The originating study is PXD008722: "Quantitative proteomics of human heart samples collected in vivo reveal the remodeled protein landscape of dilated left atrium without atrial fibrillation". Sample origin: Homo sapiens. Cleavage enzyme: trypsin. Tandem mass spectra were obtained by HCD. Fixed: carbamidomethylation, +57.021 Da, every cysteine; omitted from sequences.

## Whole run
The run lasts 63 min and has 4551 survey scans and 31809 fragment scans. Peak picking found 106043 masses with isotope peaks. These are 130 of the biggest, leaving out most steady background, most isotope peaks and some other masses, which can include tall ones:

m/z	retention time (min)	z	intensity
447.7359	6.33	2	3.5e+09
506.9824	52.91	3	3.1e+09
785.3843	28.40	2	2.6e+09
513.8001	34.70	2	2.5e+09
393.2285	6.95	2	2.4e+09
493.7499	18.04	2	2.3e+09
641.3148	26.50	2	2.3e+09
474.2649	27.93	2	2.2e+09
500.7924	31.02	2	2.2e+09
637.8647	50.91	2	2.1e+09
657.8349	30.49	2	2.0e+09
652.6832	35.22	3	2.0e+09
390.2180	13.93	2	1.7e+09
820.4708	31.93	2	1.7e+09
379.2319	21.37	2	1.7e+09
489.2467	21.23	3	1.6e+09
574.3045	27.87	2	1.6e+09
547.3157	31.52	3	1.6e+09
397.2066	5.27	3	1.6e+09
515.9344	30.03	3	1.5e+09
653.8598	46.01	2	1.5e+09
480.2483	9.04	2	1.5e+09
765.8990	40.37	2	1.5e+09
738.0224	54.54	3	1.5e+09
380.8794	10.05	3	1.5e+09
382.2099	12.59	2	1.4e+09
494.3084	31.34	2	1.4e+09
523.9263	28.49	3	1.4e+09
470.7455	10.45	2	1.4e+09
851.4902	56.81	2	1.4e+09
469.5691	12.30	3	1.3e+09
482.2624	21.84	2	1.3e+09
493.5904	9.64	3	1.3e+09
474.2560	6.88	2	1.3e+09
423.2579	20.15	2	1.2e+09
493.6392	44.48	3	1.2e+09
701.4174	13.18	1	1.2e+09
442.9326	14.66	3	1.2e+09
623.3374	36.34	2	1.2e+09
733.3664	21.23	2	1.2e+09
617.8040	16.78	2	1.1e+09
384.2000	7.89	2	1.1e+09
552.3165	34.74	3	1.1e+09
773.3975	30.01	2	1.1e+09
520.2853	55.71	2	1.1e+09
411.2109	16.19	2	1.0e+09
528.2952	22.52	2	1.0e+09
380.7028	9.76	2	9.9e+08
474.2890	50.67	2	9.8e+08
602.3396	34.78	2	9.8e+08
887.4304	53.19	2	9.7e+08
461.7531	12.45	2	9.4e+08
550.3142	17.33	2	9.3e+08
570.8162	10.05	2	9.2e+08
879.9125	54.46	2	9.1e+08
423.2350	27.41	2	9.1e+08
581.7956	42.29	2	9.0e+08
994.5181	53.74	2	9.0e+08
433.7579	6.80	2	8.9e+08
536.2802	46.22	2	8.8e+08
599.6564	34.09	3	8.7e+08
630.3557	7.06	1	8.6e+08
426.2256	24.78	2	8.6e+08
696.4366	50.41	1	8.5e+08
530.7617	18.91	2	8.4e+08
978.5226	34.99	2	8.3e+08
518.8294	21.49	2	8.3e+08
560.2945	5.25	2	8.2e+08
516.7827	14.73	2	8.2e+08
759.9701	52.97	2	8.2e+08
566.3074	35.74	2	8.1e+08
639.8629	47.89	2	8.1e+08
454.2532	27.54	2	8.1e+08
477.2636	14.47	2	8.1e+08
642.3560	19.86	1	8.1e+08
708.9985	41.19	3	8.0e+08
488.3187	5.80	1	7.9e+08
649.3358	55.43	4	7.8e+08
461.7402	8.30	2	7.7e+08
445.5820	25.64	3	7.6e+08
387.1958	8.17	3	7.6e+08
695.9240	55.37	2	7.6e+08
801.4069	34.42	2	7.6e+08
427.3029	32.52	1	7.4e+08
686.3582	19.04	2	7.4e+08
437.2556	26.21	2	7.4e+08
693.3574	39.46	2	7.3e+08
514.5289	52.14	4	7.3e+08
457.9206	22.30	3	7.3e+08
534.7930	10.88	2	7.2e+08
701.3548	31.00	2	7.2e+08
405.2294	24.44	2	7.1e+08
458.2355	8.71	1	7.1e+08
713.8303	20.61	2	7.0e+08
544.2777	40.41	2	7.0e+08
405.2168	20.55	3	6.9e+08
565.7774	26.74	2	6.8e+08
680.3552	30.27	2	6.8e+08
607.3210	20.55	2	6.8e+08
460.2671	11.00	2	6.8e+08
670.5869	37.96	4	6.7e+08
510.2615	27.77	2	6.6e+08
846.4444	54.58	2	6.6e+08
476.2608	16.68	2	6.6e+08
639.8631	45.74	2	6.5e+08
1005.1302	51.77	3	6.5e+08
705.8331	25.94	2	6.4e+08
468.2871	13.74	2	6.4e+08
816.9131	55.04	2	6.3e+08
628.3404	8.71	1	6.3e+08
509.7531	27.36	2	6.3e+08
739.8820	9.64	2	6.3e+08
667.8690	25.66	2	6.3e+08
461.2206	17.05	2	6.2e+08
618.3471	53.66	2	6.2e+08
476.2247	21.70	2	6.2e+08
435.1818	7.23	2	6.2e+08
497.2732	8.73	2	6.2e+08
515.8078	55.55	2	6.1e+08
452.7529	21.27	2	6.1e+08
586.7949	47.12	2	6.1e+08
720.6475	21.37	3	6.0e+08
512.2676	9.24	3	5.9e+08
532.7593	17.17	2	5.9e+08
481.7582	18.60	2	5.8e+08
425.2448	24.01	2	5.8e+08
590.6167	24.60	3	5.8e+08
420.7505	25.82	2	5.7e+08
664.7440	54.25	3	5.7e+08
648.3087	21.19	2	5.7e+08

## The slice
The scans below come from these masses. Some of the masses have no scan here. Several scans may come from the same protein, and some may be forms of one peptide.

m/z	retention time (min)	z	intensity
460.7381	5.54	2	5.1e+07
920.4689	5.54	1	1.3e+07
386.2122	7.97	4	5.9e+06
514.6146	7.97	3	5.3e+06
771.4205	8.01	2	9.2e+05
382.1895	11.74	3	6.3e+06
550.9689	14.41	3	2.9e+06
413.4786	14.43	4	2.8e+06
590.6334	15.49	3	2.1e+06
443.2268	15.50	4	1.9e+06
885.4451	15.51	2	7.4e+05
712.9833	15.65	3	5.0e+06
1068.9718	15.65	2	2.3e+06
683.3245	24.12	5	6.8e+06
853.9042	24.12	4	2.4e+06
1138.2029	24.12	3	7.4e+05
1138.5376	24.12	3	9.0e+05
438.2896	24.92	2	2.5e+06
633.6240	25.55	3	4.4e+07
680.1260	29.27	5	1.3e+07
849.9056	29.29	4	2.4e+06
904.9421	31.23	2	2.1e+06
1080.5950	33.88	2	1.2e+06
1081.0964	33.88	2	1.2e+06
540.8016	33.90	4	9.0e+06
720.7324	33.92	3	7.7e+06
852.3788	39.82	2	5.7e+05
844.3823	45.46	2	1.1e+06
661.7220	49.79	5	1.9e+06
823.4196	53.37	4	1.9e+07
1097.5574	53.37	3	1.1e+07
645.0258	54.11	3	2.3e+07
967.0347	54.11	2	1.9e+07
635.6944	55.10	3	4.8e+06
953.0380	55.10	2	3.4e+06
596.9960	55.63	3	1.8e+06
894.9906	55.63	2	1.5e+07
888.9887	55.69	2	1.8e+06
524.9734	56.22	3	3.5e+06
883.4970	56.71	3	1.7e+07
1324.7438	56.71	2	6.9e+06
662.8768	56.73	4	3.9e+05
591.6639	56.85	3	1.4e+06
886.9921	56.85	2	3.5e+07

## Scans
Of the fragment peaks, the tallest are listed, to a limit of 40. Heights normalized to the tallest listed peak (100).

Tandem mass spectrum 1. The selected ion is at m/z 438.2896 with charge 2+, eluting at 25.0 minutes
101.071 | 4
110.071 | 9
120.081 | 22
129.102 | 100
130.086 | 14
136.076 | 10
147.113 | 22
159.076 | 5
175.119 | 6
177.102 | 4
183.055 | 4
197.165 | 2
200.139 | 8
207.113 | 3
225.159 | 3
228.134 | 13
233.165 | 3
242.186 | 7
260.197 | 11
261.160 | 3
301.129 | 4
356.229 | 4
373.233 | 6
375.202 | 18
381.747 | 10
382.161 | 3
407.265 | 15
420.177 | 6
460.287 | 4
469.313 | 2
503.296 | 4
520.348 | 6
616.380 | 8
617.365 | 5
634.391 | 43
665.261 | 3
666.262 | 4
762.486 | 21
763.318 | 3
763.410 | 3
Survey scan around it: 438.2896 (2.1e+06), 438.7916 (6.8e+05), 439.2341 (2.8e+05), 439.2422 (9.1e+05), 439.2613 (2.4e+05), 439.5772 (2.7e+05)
Interpretation: LKNIFLK, probability 99%
Source protein: Electron transfer flavoprotein regulatory factor 1 (ETFRF1, Q6IPR1)
Assigned peaks:
147.113  y1 +K
260.197  y2 +L
407.265  y3 +F
520.348  y4 +I
634.391  y5 +N
762.486  y6 +K
381.747  y6^2
242.186  b2 +LK
356.229  b3 +N
469.313  b4 +I
616.380  b5 +F
129.102  y1-H2O
130.086  y1-NH3
617.365  y5-NH3
373.233  y6-NH3^2
225.159  b2-NH3
200.139  internal-NI-CO
228.134  internal-NI
233.165  internal-IF-CO
261.160  internal-IF
375.202  internal-NIF
503.296  internal-KNIF
120.081  imm F

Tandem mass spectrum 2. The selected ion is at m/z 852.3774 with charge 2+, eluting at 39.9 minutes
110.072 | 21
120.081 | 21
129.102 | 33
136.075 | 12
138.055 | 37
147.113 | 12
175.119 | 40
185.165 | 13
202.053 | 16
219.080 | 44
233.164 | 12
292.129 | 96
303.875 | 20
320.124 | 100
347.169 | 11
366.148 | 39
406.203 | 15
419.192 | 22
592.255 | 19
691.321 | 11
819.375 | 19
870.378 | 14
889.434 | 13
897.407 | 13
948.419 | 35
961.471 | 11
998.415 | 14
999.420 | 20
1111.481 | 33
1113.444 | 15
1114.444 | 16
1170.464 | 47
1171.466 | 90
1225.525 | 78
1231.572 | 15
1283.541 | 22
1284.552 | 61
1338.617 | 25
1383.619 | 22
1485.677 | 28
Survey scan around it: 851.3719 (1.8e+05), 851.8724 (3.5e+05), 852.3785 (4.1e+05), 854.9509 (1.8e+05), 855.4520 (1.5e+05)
Interpretation: AM(+15.99)FINYEQVNMGDR, probability 99%
Source protein: Leucine carboxyl methyltransferase 1 (LCMT1, Q9UIC8)
Assigned peaks:
175.119  y1 +R
347.169  y3 +GD
592.255  y5 +NM
691.321  y6 +V
819.375  y7 +Q
948.419  y8 +E
1111.481  y9 +Y
1225.525  y10 +N
1338.617  y11 +I
1485.677  y12 +F
219.080  b2 +AM(+15.99)
366.148  b3 +F
120.081  imm F
136.075  imm Y

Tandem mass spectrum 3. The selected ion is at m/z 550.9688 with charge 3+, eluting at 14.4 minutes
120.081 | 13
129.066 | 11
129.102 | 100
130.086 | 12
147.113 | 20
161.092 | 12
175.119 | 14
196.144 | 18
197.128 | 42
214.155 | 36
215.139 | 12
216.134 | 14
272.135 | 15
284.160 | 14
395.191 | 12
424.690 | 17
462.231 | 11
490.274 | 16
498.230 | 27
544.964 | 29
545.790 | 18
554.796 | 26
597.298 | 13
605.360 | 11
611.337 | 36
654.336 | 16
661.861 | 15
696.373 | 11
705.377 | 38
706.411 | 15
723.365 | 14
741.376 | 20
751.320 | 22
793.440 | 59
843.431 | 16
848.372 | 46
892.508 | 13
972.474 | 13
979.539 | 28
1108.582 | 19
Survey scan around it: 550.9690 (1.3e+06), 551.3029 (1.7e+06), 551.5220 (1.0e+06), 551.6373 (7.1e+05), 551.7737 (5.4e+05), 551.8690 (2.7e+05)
Interpretation: QISTLESVSTSKKDK, probability 99%
Source protein: E3 UFM1-protein ligase 1 (UFL1, O94874)
Assigned peaks:
147.113  y1 +K
605.360  y5
706.411  y6 +T
793.440  y7 +S
892.508  y8 +V
979.539  y9 +S
490.274  y9^2
1108.582  y10 +E
554.796  y10^2
611.337  y11^2 +L
661.861  y12^2 +T
705.377  y13^2 +S
129.102  y1-H2O
130.086  y1-NH3
545.790  y10-H2O^2
696.373  y13-H2O^2
741.376  b7-H2O
214.155  a2
544.964  precursor-H2O^3
197.128  internal-TL-H2O
215.139  internal-TL
216.134  internal-SK

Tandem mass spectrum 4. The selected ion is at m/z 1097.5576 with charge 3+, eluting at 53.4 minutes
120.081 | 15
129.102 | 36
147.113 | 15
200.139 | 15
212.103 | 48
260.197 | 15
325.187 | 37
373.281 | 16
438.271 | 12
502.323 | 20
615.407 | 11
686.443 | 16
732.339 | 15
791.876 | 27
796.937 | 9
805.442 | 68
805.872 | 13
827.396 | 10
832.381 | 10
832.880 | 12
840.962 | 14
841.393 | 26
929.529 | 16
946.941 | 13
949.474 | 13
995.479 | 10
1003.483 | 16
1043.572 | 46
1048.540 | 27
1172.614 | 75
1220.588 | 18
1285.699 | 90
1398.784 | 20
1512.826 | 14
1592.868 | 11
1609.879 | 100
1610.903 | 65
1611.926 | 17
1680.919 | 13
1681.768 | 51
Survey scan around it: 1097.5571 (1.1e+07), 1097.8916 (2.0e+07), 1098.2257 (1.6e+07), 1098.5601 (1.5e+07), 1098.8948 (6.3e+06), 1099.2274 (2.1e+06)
Interpretation: AKYGKDATNVGDEGGFAPNILENNEALELLK, probability 99%
Source protein: Beta-enolase (ENO3, P13929)
Assigned peaks:
147.113  y1 +K
260.197  y2 +L
373.281  y3 +L
502.323  y4 +E
615.407  y5 +L
686.443  y6 +A
929.529  y8 +NE
1043.572  y9 +N
1172.614  y10 +E
1285.699  y11 +L
1398.784  y12 +I
1512.826  y13 +N
1609.879  y14 +P
805.442  y14^2
1680.919  y15 +A
840.962  y15^2
200.139  b2 +AK
949.474  b9
1048.540  b10 +V
1220.588  b12 +GD
732.339  b15^2 +EGG
805.872  b16^2 +F
1681.768  b17 +A
841.393  b17^2
946.941  b19^2 +PN
1003.483  b20^2 +I
129.102  y1-H2O
796.937  y14-NH3^2
832.381  b17-H2O^2
832.880  b17-NH3^2
212.103  internal-PN
325.187  internal-PNI
438.271  internal-PNIL
120.081  imm F

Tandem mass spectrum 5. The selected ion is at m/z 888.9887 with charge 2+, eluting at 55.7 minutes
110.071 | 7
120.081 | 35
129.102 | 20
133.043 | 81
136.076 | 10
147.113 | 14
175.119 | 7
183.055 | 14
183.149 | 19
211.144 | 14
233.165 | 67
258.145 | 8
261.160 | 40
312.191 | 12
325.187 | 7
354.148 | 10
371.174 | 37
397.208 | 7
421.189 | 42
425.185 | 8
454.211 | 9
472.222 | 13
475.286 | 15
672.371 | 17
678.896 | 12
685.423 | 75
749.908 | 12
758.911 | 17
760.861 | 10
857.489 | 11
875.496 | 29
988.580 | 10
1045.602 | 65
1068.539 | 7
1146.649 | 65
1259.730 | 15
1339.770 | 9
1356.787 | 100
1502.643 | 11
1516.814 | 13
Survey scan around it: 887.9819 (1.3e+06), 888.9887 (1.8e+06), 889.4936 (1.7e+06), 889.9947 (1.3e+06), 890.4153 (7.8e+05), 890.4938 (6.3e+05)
Interpretation: FICPLTGLW(+3.99)PINTLK, probability 90%
Source protein: Beta-2-glycoprotein 1 (APOH, P02749)
Assigned peaks:
147.113  y1 +K
475.286  y4 +NTL
685.423  y6 +PI
875.496  y7 +W(+3.99)
988.580  y8 +L
1045.602  y9 +G
1146.649  y10 +T
1259.730  y11 +L
1356.787  y12 +P
678.896  y12^2
1516.814  y13 +C
758.911  y13^2
261.160  b2 +FI
421.189  b3 +C
129.102  y1-H2O
857.489  y7-H2O
1339.770  y12-NH3
749.908  y13-H2O^2
233.165  a2
183.149  internal-PL-CO
211.144  internal-PL
312.191  internal-PLT
325.187  internal-PIN
371.174  internal-ICP
472.222  internal-CPLT
672.371  internal-PLTGLW(+3.99)
120.081  imm F
133.043  imm C(cam)

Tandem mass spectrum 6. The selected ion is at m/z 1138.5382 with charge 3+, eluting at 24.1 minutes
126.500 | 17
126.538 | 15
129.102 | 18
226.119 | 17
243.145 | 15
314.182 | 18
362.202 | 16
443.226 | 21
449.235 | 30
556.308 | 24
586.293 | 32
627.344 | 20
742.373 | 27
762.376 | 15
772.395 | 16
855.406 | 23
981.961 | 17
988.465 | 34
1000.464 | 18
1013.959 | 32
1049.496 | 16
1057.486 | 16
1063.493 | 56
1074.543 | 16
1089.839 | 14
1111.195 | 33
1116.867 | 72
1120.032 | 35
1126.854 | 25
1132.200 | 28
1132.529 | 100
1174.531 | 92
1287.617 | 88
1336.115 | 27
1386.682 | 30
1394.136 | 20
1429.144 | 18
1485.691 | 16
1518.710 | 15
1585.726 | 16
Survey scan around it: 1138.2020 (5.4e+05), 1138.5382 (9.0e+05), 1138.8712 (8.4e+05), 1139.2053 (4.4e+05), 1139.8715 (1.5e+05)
Interpretation: NKAELADSM(+15.99)KNEAGIDEGHVIGESESVHSGASK picked at isotope +1, probability 99%
Source protein: Isoform 4 of Microtubule-associated protein 4 (MAP4, P27816-4)
Assigned peaks:
362.202  y4
449.235  y5 +S
586.293  y6 +H
772.395  y8 +SV
988.465  y10 +SE
1174.531  y12 +GE
1287.617  y13 +I
1386.682  y14 +V
762.376  y15^2 +H
855.406  y17^2 +EG
1336.115  y26^2
1429.144  y28^2 +AD
1485.691  y29^2 +L
1585.726  y31^2 +AE
1057.486  y31^3
243.145  b2 +NK
314.182  b3 +A
443.226  b4 +E
556.308  b5 +L
627.344  b6 +A
742.373  b7 +D
1013.959  b19^2
1063.493  b20^2 +V
1120.032  b21^2 +I
129.102  y1-H2O
226.119  b2-NH3
1116.867  precursor-CH4SO^3
1132.200  precursor-H2O^3
1132.529  precursor-NH3^3

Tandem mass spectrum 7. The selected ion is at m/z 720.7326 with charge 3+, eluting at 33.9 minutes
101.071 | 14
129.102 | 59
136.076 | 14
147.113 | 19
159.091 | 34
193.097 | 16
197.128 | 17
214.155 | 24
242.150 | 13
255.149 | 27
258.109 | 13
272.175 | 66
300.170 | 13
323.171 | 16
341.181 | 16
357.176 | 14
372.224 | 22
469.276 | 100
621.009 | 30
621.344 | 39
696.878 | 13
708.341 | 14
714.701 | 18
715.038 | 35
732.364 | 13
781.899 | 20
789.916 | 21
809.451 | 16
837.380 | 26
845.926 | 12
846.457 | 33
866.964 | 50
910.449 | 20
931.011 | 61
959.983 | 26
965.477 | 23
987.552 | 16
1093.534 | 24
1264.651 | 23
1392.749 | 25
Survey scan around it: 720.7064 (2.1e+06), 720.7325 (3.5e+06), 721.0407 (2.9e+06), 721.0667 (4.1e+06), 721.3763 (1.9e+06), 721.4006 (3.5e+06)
Interpretation: WLKDQELSPREPVLPPQK, probability 90%
Source protein: NADH dehydrogenase [ubiquinone] 1 beta subcomplex subunit 6 (NDUFB6, O95139)
Assigned peaks:
147.113  y1 +K
372.224  y3 +PQ
469.276  y4 +P
809.451  y14^2
866.964  y15^2 +D
931.011  y16^2 +K
621.009  y16^3
987.552  y17^2 +L
300.170  b2 +WL
789.916  b13^2
846.457  b14^2 +L
129.102  y1-H2O
272.175  a2
197.128  internal-PV
258.109  internal-QE
323.171  internal-PPQ
101.071  imm Q
159.091  imm W
621.344  y16^3 isotope
Apparently also in the isolation window: QLVEQVEQIQKEQNYQR, charge 3, m/z 720.71; its peaks: b2 242.150, y5 708.341, y6 837.380, y7 965.477, y8 1093.534

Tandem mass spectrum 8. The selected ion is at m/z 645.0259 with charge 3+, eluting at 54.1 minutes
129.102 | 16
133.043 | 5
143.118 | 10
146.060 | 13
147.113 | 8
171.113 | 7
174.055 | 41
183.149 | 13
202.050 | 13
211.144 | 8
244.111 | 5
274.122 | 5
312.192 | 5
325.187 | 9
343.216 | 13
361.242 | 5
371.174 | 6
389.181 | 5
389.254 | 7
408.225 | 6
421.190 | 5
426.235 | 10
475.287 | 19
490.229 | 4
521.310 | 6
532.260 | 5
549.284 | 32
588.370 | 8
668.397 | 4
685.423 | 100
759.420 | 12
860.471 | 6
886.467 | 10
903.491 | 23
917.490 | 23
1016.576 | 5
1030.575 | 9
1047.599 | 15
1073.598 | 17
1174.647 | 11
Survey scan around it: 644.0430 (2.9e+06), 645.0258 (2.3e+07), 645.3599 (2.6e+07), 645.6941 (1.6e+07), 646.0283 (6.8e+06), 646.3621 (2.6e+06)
Against scan 5, the neutral mass is about 156.09 Da heavier. Recurring here: scan 5's y1, y4 and y6.
Interpretation: KFICPLTGLW(+31.99)PINTLK, probability 90%
Source protein: Beta-2-glycoprotein 1 (APOH, P02749)
Assigned peaks:
147.113  y1 +K
361.242  y3 +TL
475.287  y4 +N
588.370  y5 +I
685.423  y6 +P
343.216  y6^2
903.491  y7 +W(+31.99)
1016.576  y8 +L
1073.598  y9 +G
1174.647  y10 +T
389.254  b3 +KFI
549.284  b4 +C
759.420  b6 +PL
860.471  b7 +T
917.490  b8 +G
1030.575  b9 +L
129.102  y1-H2O
668.397  y6-NH3
886.467  y7-NH3
532.260  b4-NH3
143.118  internal-GL-CO
171.113  internal-GL
183.149  internal-PL-CO
211.144  internal-PL
274.122  internal-IC
312.192  internal-PLT
325.187  internal-PIN
371.174  internal-ICP
389.181  internal-GLW(+31.99)
421.190  internal-FIC
426.235  internal-PINT
490.229  internal-TGLW(+31.99)
133.043  imm C(cam)

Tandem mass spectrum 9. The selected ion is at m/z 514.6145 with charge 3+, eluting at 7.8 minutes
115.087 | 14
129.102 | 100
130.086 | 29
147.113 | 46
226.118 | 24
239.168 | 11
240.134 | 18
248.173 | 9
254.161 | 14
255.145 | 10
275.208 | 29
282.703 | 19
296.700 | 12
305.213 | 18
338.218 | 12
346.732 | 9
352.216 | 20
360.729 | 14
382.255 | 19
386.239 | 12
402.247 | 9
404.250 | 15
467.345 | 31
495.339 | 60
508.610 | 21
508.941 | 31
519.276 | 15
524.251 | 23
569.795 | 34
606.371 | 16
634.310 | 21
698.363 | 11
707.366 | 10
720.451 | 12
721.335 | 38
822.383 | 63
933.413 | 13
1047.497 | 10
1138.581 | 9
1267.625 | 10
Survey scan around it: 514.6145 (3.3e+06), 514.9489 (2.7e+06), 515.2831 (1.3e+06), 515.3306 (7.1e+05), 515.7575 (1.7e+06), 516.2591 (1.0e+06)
Interpretation: RPKLPQTSDDEKK, probability 99%
Source protein: SRA stem-loop-interacting RNA-binding protein, mitochondrial (SLIRP, Q9GZT3)
Assigned peaks:
147.113  y1 +K
275.208  y2 +K
404.250  y3 +E
519.276  y4 +D
721.335  y6 +SD
822.383  y7 +T
1047.497  y9 +PQ
524.251  y9^2
254.161  b2 +RP
382.255  b3 +K
495.339  b4 +L
248.173  b4^2
296.700  b5^2 +P
720.451  b6 +Q
360.729  b6^2
1138.581  b10
569.795  b10^2
1267.625  b11 +E
698.363  b12^2 +K
129.102  y1-H2O
130.086  y1-NH3
386.239  y3-H2O
933.413  y8-NH3
239.168  b4-H2O^2
352.216  b6-NH3^2
402.247  b7-H2O^2
467.345  a4
508.610  precursor-H2O^3
508.941  precursor-NH3^3
226.118  internal-PQ

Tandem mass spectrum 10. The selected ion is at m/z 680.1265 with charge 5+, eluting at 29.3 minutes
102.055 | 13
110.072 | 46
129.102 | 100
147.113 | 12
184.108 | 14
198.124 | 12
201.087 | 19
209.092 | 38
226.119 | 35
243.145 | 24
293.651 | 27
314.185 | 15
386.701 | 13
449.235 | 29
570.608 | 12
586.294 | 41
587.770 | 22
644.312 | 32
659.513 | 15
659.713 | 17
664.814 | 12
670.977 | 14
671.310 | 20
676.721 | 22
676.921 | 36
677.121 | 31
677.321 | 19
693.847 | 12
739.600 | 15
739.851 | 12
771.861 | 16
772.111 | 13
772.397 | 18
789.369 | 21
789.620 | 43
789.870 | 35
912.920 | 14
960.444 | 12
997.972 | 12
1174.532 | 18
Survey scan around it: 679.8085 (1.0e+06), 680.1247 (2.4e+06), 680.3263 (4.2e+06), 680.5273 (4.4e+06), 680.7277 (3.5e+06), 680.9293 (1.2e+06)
Interpretation: NKAELADSMKNEAGIDEGHVIGESESVHSGASK, probability 90%
Source protein: Isoform 4 of Microtubule-associated protein 4 (MAP4, P27816-4)
Assigned peaks:
147.113  y1 +K
449.235  y5
586.294  y6 +H
293.651  y6^2
772.397  y8 +SV
386.701  y8^2
1174.532  y12
587.770  y12^2
644.312  y13^2 +I
693.847  y14^2 +V
570.608  y17^3 +EGH
912.920  y18^2 +D
997.972  y20^2 +GI
243.145  b2 +NK
314.185  b3 +A
960.444  b9
670.977  b19^3
129.102  y1-H2O
226.119  b2-NH3
676.721  precursor-NH3^5
201.087  internal-AE
102.055  imm E
110.072  imm H
671.310  b19^3 isotope
676.921  precursor-NH3^5 isotope
677.121  precursor-NH3^5 2nd isotope
677.321  precursor-NH3^5 3rd isotope

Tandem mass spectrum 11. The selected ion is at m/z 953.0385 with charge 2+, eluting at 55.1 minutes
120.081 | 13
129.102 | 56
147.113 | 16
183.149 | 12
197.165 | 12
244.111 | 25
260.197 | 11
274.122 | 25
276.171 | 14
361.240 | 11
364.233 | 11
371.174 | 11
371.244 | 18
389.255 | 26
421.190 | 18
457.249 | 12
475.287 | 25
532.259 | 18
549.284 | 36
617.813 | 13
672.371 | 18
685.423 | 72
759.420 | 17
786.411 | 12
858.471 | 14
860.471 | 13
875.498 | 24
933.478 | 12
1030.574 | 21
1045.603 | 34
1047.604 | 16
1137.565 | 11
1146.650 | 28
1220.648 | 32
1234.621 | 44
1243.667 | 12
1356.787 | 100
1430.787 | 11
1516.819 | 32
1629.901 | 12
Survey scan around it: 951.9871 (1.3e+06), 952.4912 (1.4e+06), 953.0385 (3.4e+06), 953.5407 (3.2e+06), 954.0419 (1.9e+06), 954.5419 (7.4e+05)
Against scan 5, this peptide measures about 128.10 Da heavier. The peaks in common include that scan's y1, y4, y6, y7, y9, y10, y12 and y13. Shifted by that mass: scan 5's b2 to 389.255 (b3 here), b3 to 549.284 (b4 here).
Interpretation: KFICPLTGLW(+3.99)PINTLK, probability 90%
Source protein: Beta-2-glycoprotein 1 (APOH, P02749)
Assigned peaks:
147.113  y1 +K
260.197  y2 +L
361.240  y3 +T
475.287  y4 +N
685.423  y6 +PI
875.498  y7 +W(+3.99)
1045.603  y9 +GL
1146.650  y10 +T
1356.787  y12 +PL
1516.819  y13 +C
1629.901  y14 +I
276.171  b2 +KF
389.255  b3 +I
549.284  b4 +C
759.420  b6 +PL
860.471  b7 +T
1030.574  b9 +GL
1220.648  b10 +W(+3.99)
1430.787  b12 +PI
129.102  y1-H2O
858.471  y7-NH3
371.244  b3-H2O
532.259  b4-NH3
274.122  internal-IC
371.174  internal-ICP
421.190  internal-FIC
672.371  internal-PLTGLW(+3.99)
120.081  imm F

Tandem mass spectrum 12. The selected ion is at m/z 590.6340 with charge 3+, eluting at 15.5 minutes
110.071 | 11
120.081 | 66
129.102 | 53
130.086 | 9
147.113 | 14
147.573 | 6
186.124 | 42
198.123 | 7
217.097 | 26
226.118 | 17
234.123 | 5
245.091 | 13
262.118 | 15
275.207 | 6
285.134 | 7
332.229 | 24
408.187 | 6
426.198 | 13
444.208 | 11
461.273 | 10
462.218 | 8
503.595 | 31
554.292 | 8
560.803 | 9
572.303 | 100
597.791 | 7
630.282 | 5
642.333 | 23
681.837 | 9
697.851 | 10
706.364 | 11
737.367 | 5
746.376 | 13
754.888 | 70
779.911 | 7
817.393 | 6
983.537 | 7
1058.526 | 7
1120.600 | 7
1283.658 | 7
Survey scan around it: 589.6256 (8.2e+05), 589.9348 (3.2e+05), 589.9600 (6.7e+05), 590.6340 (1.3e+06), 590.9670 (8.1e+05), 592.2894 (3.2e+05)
Interpretation: FNPQYHNNRLNGPAK, probability 90%
Source protein: SPATS2-like protein (SPATS2L, Q9NUQ6)
Assigned peaks:
147.113  y1 +K
983.537  y9
1120.600  y10 +H
560.803  y10^2
1283.658  y11 +Y
642.333  y11^2
706.364  y12^2 +Q
754.888  y13^2 +P
503.595  y13^3
262.118  b2 +FN
129.102  y1-H2O
130.086  y1-NH3
697.851  y12-NH3^2
746.376  y13-NH3^2
245.091  b2-NH3
234.123  a2
198.123  internal-PQ-CO
226.118  internal-PQ
110.071  imm H
120.081  imm F

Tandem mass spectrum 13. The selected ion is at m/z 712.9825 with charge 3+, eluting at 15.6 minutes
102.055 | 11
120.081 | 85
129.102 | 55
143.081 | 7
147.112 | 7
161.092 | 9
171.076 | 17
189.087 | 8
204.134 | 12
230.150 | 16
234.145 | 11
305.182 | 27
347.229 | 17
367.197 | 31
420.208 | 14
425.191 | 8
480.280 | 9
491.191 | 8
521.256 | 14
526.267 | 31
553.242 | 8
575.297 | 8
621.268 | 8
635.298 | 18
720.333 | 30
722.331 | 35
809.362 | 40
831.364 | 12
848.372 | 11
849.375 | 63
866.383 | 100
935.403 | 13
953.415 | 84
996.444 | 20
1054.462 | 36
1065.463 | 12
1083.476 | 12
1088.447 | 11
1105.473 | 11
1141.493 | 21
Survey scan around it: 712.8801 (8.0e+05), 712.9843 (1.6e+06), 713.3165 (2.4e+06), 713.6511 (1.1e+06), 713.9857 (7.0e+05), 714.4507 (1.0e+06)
Interpretation: TKSCSGVEFSTSGSSNTDTGK, probability 99%
Source protein: Non-selective voltage-gated ion channel VDAC2 (VDAC2, P45880)
Assigned peaks:
147.112  y1 +K
204.134  y2 +G
305.182  y3 +T
420.208  y4 +D
521.256  y5 +T
635.298  y6 +N
722.331  y7 +S
809.362  y8 +S
866.383  y9 +G
953.415  y10 +S
1054.462  y11 +T
1141.493  y12 +S
230.150  b2 +TK
621.268  b6
720.333  b7 +V
849.375  b8 +E
425.191  b8^2
996.444  b9 +F
1083.476  b10 +S
129.102  y1-H2O
848.372  y9-H2O
935.403  y10-H2O
831.364  b8-H2O
1065.463  b10-H2O
161.092  internal-ST-CO
171.076  internal-ST-H2O
189.087  internal-ST
102.055  imm E
120.081  imm F

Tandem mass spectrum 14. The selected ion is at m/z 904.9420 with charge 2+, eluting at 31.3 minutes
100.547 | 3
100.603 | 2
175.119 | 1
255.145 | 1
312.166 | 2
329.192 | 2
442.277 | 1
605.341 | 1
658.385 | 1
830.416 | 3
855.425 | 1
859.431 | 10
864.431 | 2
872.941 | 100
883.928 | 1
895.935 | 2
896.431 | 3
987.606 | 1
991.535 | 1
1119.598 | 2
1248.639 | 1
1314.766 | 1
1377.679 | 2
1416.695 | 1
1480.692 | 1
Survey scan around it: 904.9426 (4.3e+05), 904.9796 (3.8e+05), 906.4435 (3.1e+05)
Interpretation: M(+15.99)QREEQCILYLGPR, probability 90%
Source protein: Peptidyl-prolyl cis-trans isomerase FKBP5 (FKBP5, Q13451)
Assigned peaks:
175.119  y1 +R
329.192  y3 +GP
442.277  y4 +L
605.341  y5 +Y
991.535  y8 +CIL
1119.598  y9 +Q
1248.639  y10 +E
1377.679  y11 +E
1480.692  b11
255.145  y2-NH3
312.166  y3-NH3
1416.695  b11-CH4SO
872.941  precursor-CH4SO^2
895.935  precursor-H2O^2
896.431  precursor-NH3^2

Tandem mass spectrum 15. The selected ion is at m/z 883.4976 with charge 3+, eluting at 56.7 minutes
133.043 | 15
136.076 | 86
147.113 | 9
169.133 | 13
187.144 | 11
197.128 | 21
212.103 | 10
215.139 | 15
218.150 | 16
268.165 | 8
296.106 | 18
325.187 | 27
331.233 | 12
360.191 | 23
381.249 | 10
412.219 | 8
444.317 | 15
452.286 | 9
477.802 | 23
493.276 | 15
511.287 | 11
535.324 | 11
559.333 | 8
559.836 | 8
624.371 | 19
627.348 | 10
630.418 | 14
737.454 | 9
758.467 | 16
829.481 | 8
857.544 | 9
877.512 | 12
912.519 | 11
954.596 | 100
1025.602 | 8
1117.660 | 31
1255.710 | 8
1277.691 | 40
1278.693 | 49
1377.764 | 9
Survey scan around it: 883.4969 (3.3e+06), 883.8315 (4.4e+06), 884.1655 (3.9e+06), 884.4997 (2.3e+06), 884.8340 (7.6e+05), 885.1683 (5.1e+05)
Interpretation: ITYPLGLATLGATVCYPVQSVIIAK, probability 99%
Source protein: MICOS complex subunit MIC27 (APOOL, Q6UXV4)
Assigned peaks:
147.113  y1 +K
218.150  y2 +A
331.233  y3 +I
444.317  y4 +I
630.418  y6 +SV
857.544  y8 +VQ
954.596  y9 +P
477.802  y9^2
1117.660  y10 +Y
559.333  y10^2
1277.691  y11 +C
215.139  b2 +IT
829.481  b8
197.128  b2-H2O
360.191  b3-H2O
627.348  b6-H2O
912.519  b9-H2O
1025.602  b10-H2O
187.144  a2
268.165  internal-PLG
325.187  internal-PVQ
381.249  internal-PLGL
412.219  internal-PVQS
452.286  internal-PLGLA
511.287  internal-PVQSV
624.371  internal-PVQSVI
133.043  imm C(cam)
136.076  imm Y
559.836  y10^2 isotope
1278.693  y11 isotope

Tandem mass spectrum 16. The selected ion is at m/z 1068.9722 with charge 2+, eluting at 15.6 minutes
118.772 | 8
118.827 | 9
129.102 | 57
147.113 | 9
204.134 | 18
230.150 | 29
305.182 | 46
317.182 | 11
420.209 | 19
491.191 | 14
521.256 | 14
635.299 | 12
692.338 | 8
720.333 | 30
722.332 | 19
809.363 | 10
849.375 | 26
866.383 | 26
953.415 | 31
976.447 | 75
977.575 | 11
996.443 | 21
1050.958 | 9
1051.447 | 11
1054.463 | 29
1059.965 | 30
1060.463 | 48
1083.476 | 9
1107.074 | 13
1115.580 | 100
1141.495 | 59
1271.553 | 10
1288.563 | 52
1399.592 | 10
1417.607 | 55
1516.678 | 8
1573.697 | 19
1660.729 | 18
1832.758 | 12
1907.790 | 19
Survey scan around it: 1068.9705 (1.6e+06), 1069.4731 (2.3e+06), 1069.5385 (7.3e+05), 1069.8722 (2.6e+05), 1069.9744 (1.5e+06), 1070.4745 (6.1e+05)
The same neutral mass as scan 13, in a different charge state and at about the same time. The peaks in common include scan 13's y5, y6, y7, y8, y9, y10, y11 and y12.
Interpretation: TKSCSGVEFSTSGSSNTDTGK, probability 99%
Source protein: Non-selective voltage-gated ion channel VDAC2 (VDAC2, P45880)
Assigned peaks:
147.113  y1 +K
204.134  y2 +G
305.182  y3 +T
420.209  y4 +D
521.256  y5 +T
635.299  y6 +N
722.332  y7 +S
809.363  y8 +S
866.383  y9 +G
953.415  y10 +S
1054.463  y11 +T
1141.495  y12 +S
1288.563  y13 +F
1417.607  y14 +E
1516.678  y15 +V
1573.697  y16 +G
1660.729  y17 +S
1907.790  y19 +SC
230.150  b2 +TK
317.182  b3 +S
720.333  b7
849.375  b8 +E
996.443  b9 +F
1083.476  b10 +S
1271.553  b12 +TS
1832.758  b18
129.102  y1-H2O
1399.592  y14-H2O
692.338  a7
1059.965  precursor-H2O^2
1060.463  precursor-NH3^2

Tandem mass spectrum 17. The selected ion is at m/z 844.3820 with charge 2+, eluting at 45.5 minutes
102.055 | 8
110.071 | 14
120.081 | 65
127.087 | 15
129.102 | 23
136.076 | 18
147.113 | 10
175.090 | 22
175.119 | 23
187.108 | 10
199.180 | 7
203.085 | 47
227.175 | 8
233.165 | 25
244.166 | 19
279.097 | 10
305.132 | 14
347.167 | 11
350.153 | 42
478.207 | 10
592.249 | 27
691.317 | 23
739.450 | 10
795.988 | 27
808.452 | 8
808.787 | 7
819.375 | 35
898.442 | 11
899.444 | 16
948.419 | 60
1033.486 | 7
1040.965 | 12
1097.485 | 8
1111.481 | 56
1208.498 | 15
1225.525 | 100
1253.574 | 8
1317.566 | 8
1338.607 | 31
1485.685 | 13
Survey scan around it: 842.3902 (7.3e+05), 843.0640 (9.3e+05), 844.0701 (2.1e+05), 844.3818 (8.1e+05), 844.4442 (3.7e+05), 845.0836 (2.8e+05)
Relative to scan 2, the neutral mass is about 15.99 Da lighter. Shared peaks include that scan's y5, y6, y7, y8, y9, y10, y11 and y12. Moved by the same mass: scan 2's b2 to 203.085, b3 to 350.153.
Interpretation: AMFINYEQVNMGDR, probability 99%
Source protein: Leucine carboxyl methyltransferase 1 (LCMT1, Q9UIC8)
Assigned peaks:
175.119  y1 +R
347.167  y3 +GD
478.207  y4 +M
592.249  y5 +N
691.317  y6 +V
819.375  y7 +Q
948.419  y8 +E
1111.481  y9 +Y
1225.525  y10 +N
1338.607  y11 +I
1485.685  y12 +F
203.085  b2 +AM
350.153  b3 +F
1208.498  y10-NH3
175.090  a2
102.055  imm E
120.081  imm F
136.076  imm Y

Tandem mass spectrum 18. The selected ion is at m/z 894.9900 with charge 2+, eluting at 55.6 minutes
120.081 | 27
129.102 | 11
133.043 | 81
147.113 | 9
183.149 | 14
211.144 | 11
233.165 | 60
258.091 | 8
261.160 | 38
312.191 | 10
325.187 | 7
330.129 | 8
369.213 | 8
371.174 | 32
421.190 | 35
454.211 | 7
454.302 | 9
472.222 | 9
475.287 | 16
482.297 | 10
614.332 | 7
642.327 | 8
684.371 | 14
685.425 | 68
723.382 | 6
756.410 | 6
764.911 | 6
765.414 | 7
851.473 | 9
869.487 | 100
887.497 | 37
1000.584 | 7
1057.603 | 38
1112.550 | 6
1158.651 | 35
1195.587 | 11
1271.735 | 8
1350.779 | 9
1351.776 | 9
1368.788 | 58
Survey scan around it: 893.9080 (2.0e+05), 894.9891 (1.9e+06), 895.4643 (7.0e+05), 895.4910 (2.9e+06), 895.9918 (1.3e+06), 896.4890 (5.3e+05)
Compared with scan 5, the neutral mass is about 12.00 Da heavier. Shared peaks include scan 5's b2, b3, y1, y4 and y6. Moved by the same mass: that scan's y7 to 887.497, y8 to 1000.584, y9 to 1057.603, y10 to 1158.651, y11 to 1271.735.
Interpretation: FICPLTGLW(+15.99)PINTLK, probability 90%
Source protein: Beta-2-glycoprotein 1 (APOH, P02749)
Assigned peaks:
147.113  y1 +K
475.287  y4 +NTL
685.425  y6 +PI
887.497  y7 +W(+15.99)
1000.584  y8 +L
1057.603  y9 +G
1158.651  y10 +T
1271.735  y11 +L
1368.788  y12 +P
764.911  y13^2 +C
261.160  b2 +FI
421.190  b3 +C
129.102  y1-H2O
869.487  y7-H2O
1350.779  y12-H2O
233.165  a2
183.149  internal-PL-CO
211.144  internal-PL
258.091  internal-CP
312.191  internal-PLT
325.187  internal-PIN
369.213  internal-PLTG
371.174  internal-ICP
472.222  internal-CPLT
482.297  internal-PLTGL
684.371  internal-PLTGLW(+15.99)
120.081  imm F
133.043  imm C(cam)
765.414  y13^2 isotope
1351.776  y12-H2O isotope

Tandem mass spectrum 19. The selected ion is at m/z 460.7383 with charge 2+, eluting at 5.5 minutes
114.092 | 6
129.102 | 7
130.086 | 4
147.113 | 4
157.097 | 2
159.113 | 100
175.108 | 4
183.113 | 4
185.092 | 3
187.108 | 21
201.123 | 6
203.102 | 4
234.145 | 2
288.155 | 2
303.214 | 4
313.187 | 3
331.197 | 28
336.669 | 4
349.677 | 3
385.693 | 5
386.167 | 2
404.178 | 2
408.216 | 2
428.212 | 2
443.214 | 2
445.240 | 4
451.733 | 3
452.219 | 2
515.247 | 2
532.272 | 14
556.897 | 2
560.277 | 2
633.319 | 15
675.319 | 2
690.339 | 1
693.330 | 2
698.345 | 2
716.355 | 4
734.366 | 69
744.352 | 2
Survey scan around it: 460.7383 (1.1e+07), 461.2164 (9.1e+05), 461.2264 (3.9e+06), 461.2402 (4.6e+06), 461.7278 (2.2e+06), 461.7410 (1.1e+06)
Interpretation: SVTTSNPSK, probability 99%
Source protein: Cysteine and glycine-rich protein 3 (CSRP3, P50461)
Assigned peaks:
147.113  y1 +K
234.145  y2 +S
331.197  y3 +P
445.240  y4 +N
532.272  y5 +S
633.319  y6 +T
734.366  y7 +T
187.108  b2 +SV
288.155  b3 +T
129.102  y1-H2O
130.086  y1-NH3
313.187  y3-H2O
428.212  y4-NH3
515.247  y5-NH3
716.355  y7-H2O
408.216  y8-H2O^2
159.113  a2
451.733  precursor-H2O^2
157.097  internal-PS-CO
175.108  internal-TT-CO
183.113  internal-VT-H2O
185.092  internal-PS
201.123  internal-VT
203.102  internal-TT
386.167  internal-SNPS
404.178  internal-TTSN

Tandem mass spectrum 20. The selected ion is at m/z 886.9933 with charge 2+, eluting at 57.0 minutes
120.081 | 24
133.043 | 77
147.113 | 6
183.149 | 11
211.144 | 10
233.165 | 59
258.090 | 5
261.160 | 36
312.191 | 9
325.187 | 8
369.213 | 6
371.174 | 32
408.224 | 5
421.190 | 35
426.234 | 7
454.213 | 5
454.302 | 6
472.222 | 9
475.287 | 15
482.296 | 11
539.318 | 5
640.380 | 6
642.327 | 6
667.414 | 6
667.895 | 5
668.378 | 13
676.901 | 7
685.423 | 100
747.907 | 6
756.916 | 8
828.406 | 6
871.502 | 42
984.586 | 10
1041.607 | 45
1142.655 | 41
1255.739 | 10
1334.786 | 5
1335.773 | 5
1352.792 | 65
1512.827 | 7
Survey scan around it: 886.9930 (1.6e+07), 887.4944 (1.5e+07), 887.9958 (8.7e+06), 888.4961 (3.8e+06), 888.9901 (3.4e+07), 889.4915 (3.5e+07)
Compared with scan 5, the neutral mass is about 3.99 Da lighter. Recurring here: that scan's b2, b3, y1, y4 and y6. Moved by the same mass: that scan's y7 to 871.502, y8 to 984.586, y9 to 1041.607, y10 to 1142.655, y11 to 1255.739.
Interpretation: FICPLTGLWPINTLK, probability 99%
Source protein: Beta-2-glycoprotein 1 (APOH, P02749)
Assigned peaks:
147.113  y1 +K
475.287  y4 +NTL
685.423  y6 +PI
871.502  y7 +W
984.586  y8 +L
1041.607  y9 +G
1142.655  y10 +T
1255.739  y11 +L
1352.792  y12 +P
676.901  y12^2
1512.827  y13 +C
756.916  y13^2
261.160  b2 +FI
421.190  b3 +C
667.414  y6-H2O
1334.786  y12-H2O
1335.773  y12-NH3
667.895  y12-H2O^2
747.907  y13-H2O^2
233.165  a2
183.149  internal-PL-CO
211.144  internal-PL
258.090  internal-CP
312.191  internal-PLT
325.187  internal-PIN
369.213  internal-PLTG
371.174  internal-ICP
426.234  internal-PINT
472.222  internal-CPLT
482.296  internal-PLTGL
539.318  internal-PINTL
668.378  internal-PLTGLW
120.081  imm F
133.043  imm C(cam)

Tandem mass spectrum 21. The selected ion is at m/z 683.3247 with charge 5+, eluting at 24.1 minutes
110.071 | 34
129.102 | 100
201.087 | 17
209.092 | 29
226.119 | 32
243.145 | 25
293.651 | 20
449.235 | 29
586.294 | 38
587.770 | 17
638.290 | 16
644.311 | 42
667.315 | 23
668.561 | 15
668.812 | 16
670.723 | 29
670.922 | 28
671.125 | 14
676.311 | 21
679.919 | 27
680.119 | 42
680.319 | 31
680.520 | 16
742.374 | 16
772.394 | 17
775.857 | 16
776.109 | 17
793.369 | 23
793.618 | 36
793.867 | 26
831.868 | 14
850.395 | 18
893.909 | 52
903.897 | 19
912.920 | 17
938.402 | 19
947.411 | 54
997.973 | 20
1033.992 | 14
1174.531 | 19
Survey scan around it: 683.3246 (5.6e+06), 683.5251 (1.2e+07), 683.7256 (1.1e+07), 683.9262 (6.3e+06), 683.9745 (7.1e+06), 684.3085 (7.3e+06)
Compared with scan 10, the neutral mass is about 15.99 Da heavier. The peaks in common include that scan's y6, y6^2, y8, y12, y12^2, y13^2, y18^2 and y20^2. Shifted by that mass, divided by the ion's charge: that scan's b19^3 to 676.311.
Interpretation: NKAELADSM(+15.99)KNEAGIDEGHVIGESESVHSGASK, probability 90%
Source protein: Isoform 4 of Microtubule-associated protein 4 (MAP4, P27816-4)
Assigned peaks:
449.235  y5
586.294  y6 +H
293.651  y6^2
772.394  y8 +SV
1174.531  y12
587.770  y12^2
644.311  y13^2 +I
912.920  y18^2
997.973  y20^2 +GI
243.145  b2 +NK
742.374  b7
676.311  b19^3
129.102  y1-H2O
226.119  b2-NH3
679.919  precursor-NH3^5
110.071  imm H
680.119  precursor-NH3^5 isotope
680.319  precursor-NH3^5 2nd isotope
680.520  precursor-NH3^5 3rd isotope

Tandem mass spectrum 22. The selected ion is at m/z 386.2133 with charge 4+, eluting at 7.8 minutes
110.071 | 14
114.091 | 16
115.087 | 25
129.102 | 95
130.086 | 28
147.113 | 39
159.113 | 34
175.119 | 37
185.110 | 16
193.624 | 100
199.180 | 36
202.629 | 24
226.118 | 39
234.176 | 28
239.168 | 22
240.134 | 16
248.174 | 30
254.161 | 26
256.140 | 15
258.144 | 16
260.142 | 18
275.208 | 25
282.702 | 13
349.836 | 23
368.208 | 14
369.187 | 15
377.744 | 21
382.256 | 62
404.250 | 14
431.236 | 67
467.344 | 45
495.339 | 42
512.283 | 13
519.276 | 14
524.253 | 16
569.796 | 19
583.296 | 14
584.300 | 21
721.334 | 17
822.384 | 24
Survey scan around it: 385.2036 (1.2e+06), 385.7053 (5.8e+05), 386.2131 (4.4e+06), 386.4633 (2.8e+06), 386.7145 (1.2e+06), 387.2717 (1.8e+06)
Same neutral mass as scan 9, in a different charge state and at about the same time. Shared peaks include scan 9's b10^2, y1, y2, y3, y4, y6, y7 and y9^2.
Interpretation: RPKLPQTSDDEKK, probability 99%
Source protein: SRA stem-loop-interacting RNA-binding protein, mitochondrial (SLIRP, Q9GZT3)
Assigned peaks:
147.113  y1 +K
275.208  y2 +K
404.250  y3 +E
202.629  y3^2
519.276  y4 +D
260.142  y4^2
721.334  y6 +SD
822.384  y7 +T
524.253  y9^2 +PQ
349.836  y9^3
254.161  b2 +RP
382.256  b3 +K
495.339  b4 +L
248.174  b4^2
512.283  b9^2
569.796  b10^2 +D
129.102  y1-H2O
130.086  y1-NH3
193.624  y3-H2O^2
239.168  b4-H2O^2
467.344  a4
226.118  internal-PQ
240.134  internal-EK-H2O
258.144  internal-EK

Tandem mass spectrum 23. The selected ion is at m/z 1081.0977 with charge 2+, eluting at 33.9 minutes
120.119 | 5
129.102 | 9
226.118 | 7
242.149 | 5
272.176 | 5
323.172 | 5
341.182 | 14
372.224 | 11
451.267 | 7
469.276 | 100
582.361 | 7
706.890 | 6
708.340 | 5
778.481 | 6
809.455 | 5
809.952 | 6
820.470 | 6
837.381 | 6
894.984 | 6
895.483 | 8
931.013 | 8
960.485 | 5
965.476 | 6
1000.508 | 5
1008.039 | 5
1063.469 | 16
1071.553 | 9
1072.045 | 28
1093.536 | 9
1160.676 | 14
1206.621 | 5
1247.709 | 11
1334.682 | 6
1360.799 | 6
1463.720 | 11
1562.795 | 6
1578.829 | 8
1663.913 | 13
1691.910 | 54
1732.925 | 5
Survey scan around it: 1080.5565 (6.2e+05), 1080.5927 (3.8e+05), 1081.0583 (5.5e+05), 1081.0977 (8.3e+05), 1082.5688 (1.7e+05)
Interpretation: WLKDQELSPREPVLPPQK picked at isotope +1, probability 99%
Source protein: NADH dehydrogenase [ubiquinone] 1 beta subcomplex subunit 6 (NDUFB6, O95139)
Assigned peaks:
372.224  y3 +PQK
469.276  y4 +P
582.361  y5 +L
778.481  y7 +PV
1160.676  y10 +PRE
1247.709  y11 +S
1360.799  y12 +L
809.455  y14^2 +QE
1732.925  y15 +D
931.013  y16^2 +K
1000.508  b8
1578.829  b13
1691.910  b14 +L
894.984  b15^2 +P
129.102  y1-H2O
451.267  y4-H2O
272.176  a2
1663.913  a14
226.118  internal-PQ
323.172  internal-PPQ
809.952  y14^2 isotope
895.483  b15^2 isotope

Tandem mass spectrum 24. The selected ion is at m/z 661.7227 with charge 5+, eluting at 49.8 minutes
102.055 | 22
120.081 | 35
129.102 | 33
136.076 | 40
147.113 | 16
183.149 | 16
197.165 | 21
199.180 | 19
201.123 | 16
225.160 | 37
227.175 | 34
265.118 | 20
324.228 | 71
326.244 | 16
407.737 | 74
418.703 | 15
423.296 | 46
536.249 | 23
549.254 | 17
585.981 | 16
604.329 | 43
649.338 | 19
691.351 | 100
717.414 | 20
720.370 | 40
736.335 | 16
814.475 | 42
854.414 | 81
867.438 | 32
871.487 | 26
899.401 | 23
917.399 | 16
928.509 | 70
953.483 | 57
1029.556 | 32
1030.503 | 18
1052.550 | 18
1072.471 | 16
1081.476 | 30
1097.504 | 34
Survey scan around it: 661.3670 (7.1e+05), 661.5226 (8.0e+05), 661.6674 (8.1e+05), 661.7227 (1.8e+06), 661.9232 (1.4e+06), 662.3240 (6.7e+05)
Interpretation: EHGRNELFTDSECKEISEITGGPINETLK picked at isotope +1, probability 90%
Source protein: Malonyl-CoA decarboxylase, mitochondrial (MLYCD, O95822)
Assigned peaks:
147.113  y1 +K
604.329  y5
717.414  y6 +I
407.737  y7^2 +P
871.487  y8 +G
928.509  y9 +G
1029.556  y10 +T
418.703  b7^2
1081.476  b18^2
129.102  y1-H2O
1072.471  b18-H2O^2
102.055  a1
120.081  imm F

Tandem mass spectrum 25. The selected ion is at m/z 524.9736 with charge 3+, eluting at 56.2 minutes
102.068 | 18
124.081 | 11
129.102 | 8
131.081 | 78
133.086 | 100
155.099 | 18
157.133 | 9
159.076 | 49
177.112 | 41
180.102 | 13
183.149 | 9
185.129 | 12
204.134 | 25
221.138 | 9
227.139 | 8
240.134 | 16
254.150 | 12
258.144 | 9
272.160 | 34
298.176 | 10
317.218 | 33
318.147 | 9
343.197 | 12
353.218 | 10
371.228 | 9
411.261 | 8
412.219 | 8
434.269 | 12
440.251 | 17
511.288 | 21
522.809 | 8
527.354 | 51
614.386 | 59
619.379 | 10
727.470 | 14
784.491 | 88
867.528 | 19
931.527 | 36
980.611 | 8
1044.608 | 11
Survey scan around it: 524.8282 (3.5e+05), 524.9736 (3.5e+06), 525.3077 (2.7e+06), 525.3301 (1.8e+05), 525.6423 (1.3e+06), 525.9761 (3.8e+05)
Interpretation: SALASVIM(+15.99)GLSPILGK, probability 99%
Source protein: Serine/threonine-protein phosphatase 2A 65 kDa regulatory subunit A alpha isoform (PPP2R1A, P30153)
Assigned peaks:
204.134  y2 +GK
317.218  y3 +L
527.354  y5 +PI
614.386  y6 +S
727.470  y7 +L
784.491  y8 +G
931.527  y9 +M(+15.99)
1044.608  y10 +I
522.809  y10^2
159.076  b2 +SA
272.160  b3 +L
343.197  b4 +A
129.102  y1-H2O
867.528  y9-CH4SO
980.611  y10-CH4SO
254.150  b3-H2O
412.219  b5-H2O
511.288  b6-H2O
131.081  a2
157.133  internal-AL-CO
185.129  internal-AL
240.134  internal-ASV-H2O
258.144  internal-ASV
298.176  internal-LSP
318.147  internal-IM(+15.99)G
371.228  internal-LASV
411.261  internal-LSPI

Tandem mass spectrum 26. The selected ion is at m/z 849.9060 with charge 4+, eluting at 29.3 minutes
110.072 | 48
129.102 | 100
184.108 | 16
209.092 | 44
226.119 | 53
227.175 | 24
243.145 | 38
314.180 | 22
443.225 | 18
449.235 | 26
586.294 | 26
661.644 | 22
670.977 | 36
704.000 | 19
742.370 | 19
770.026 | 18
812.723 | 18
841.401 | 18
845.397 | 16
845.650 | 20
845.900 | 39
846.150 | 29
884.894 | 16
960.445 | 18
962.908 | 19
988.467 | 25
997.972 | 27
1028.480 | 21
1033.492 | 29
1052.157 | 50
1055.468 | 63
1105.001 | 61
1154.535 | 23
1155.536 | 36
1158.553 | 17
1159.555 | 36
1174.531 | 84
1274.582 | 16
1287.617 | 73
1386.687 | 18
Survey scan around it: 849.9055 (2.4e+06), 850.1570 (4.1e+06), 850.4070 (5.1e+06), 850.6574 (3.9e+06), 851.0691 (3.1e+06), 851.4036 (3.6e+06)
Same neutral mass as scan 10, in a different charge state and at about the same time. The peaks in common include scan 10's b2, b3, b9, b19^3, y5, y6, y12 and y20^2.
Interpretation: NKAELADSMKNEAGIDEGHVIGESESVHSGASK, probability 90%
Source protein: Isoform 4 of Microtubule-associated protein 4 (MAP4, P27816-4)
Assigned peaks:
449.235  y5
586.294  y6 +H
988.467  y10
1174.531  y12 +GE
1287.617  y13 +I
1386.687  y14 +V
997.972  y20^2
1033.492  y21^2 +A
1028.480  y30^3
1052.157  y31^3 +A
243.145  b2 +NK
314.180  b3 +A
443.225  b4 +E
742.370  b7 +LAD
960.445  b9 +SM
670.977  b19^3
704.000  b20^3 +V
129.102  y1-H2O
226.119  b2-NH3
845.397  precursor-H2O^4
845.650  precursor-NH3^4
110.072  imm H
845.900  precursor-NH3^4 isotope
846.150  precursor-NH3^4 2nd isotope

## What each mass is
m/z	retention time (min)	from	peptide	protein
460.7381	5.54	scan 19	SVTTSNPSK	CSRP3
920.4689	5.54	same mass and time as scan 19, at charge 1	SVTTSNPSK	CSRP3
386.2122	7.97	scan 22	RPKLPQTSDDEKK	SLIRP
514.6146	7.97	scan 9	RPKLPQTSDDEKK	SLIRP
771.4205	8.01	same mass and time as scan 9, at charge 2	RPKLPQTSDDEKK	SLIRP
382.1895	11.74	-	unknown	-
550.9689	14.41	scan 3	QISTLESVSTSKKDK	UFL1
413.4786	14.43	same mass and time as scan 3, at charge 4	QISTLESVSTSKKDK	UFL1
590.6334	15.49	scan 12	FNPQYHNNRLNGPAK	SPATS2L
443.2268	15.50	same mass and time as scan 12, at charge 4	FNPQYHNNRLNGPAK	SPATS2L
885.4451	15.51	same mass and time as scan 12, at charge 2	FNPQYHNNRLNGPAK	SPATS2L
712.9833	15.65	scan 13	TKSCSGVEFSTSGSSNTDTGK	VDAC2
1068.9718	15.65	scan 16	TKSCSGVEFSTSGSSNTDTGK	VDAC2
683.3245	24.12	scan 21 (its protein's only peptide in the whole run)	NKAELADSM(+15.99)KNEAGIDEGHVIGESESVHSGASK	MAP4 (rests on one peptide)
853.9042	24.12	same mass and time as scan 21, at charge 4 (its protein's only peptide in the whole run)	NKAELADSM(+15.99)KNEAGIDEGHVIGESESVHSGASK	MAP4 (rests on one peptide)
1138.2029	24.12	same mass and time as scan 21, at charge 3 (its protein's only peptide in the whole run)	NKAELADSM(+15.99)KNEAGIDEGHVIGESESVHSGASK	MAP4 (rests on one peptide)
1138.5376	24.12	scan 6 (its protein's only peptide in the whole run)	NKAELADSM(+15.99)KNEAGIDEGHVIGESESVHSGASK picked at isotope +1	MAP4 (rests on one peptide)
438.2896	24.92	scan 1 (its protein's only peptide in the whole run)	LKNIFLK	ETFRF1 (rests on one peptide)
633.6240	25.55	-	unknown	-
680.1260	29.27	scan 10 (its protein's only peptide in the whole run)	NKAELADSMKNEAGIDEGHVIGESESVHSGASK	MAP4 (rests on one peptide)
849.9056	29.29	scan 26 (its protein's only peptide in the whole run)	NKAELADSMKNEAGIDEGHVIGESESVHSGASK	MAP4 (rests on one peptide)
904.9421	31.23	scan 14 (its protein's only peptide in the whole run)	M(+15.99)QREEQCILYLGPR	FKBP5 (rests on one peptide)
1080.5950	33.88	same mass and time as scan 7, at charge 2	WLKDQELSPREPVLPPQK	NDUFB6
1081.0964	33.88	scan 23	WLKDQELSPREPVLPPQK picked at isotope +1	NDUFB6
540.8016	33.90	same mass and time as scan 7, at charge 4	WLKDQELSPREPVLPPQK	NDUFB6
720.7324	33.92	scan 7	WLKDQELSPREPVLPPQK	NDUFB6
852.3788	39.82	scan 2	AM(+15.99)FINYEQVNMGDR	LCMT1
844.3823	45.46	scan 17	AMFINYEQVNMGDR	LCMT1
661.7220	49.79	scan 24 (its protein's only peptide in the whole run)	EHGRNELFTDSECKEISEITGGPINETLK picked at isotope +1	MLYCD (rests on one peptide)
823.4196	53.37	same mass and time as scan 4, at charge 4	AKYGKDATNVGDEGGFAPNILENNEALELLK	ENO3
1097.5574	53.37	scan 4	AKYGKDATNVGDEGGFAPNILENNEALELLK	ENO3
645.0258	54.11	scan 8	KFICPLTGLW(+31.99)PINTLK	APOH
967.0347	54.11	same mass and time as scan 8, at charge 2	KFICPLTGLW(+31.99)PINTLK	APOH
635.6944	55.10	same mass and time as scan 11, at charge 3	KFICPLTGLW(+3.99)PINTLK	APOH
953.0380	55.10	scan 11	KFICPLTGLW(+3.99)PINTLK	APOH
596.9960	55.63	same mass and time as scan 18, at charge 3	FICPLTGLW(+15.99)PINTLK	APOH
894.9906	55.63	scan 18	FICPLTGLW(+15.99)PINTLK	APOH
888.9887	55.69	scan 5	FICPLTGLW(+3.99)PINTLK	APOH
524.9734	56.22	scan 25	SALASVIM(+15.99)GLSPILGK	PPP2R1A
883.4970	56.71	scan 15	ITYPLGLATLGATVCYPVQSVIIAK	APOOL
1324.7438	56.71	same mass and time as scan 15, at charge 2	ITYPLGLATLGATVCYPVQSVIIAK	APOOL
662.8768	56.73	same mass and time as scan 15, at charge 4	ITYPLGLATLGATVCYPVQSVIIAK	APOOL
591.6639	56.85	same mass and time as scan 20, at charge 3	FICPLTGLWPINTLK	APOH
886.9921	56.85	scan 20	FICPLTGLWPINTLK	APOH

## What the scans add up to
- Scans 5, 8, 11, 18 and 20: 2 peptides of Beta-2-glycoprotein 1 (APOH, P02749). These scans cover residues 63-78 of its 345 residues.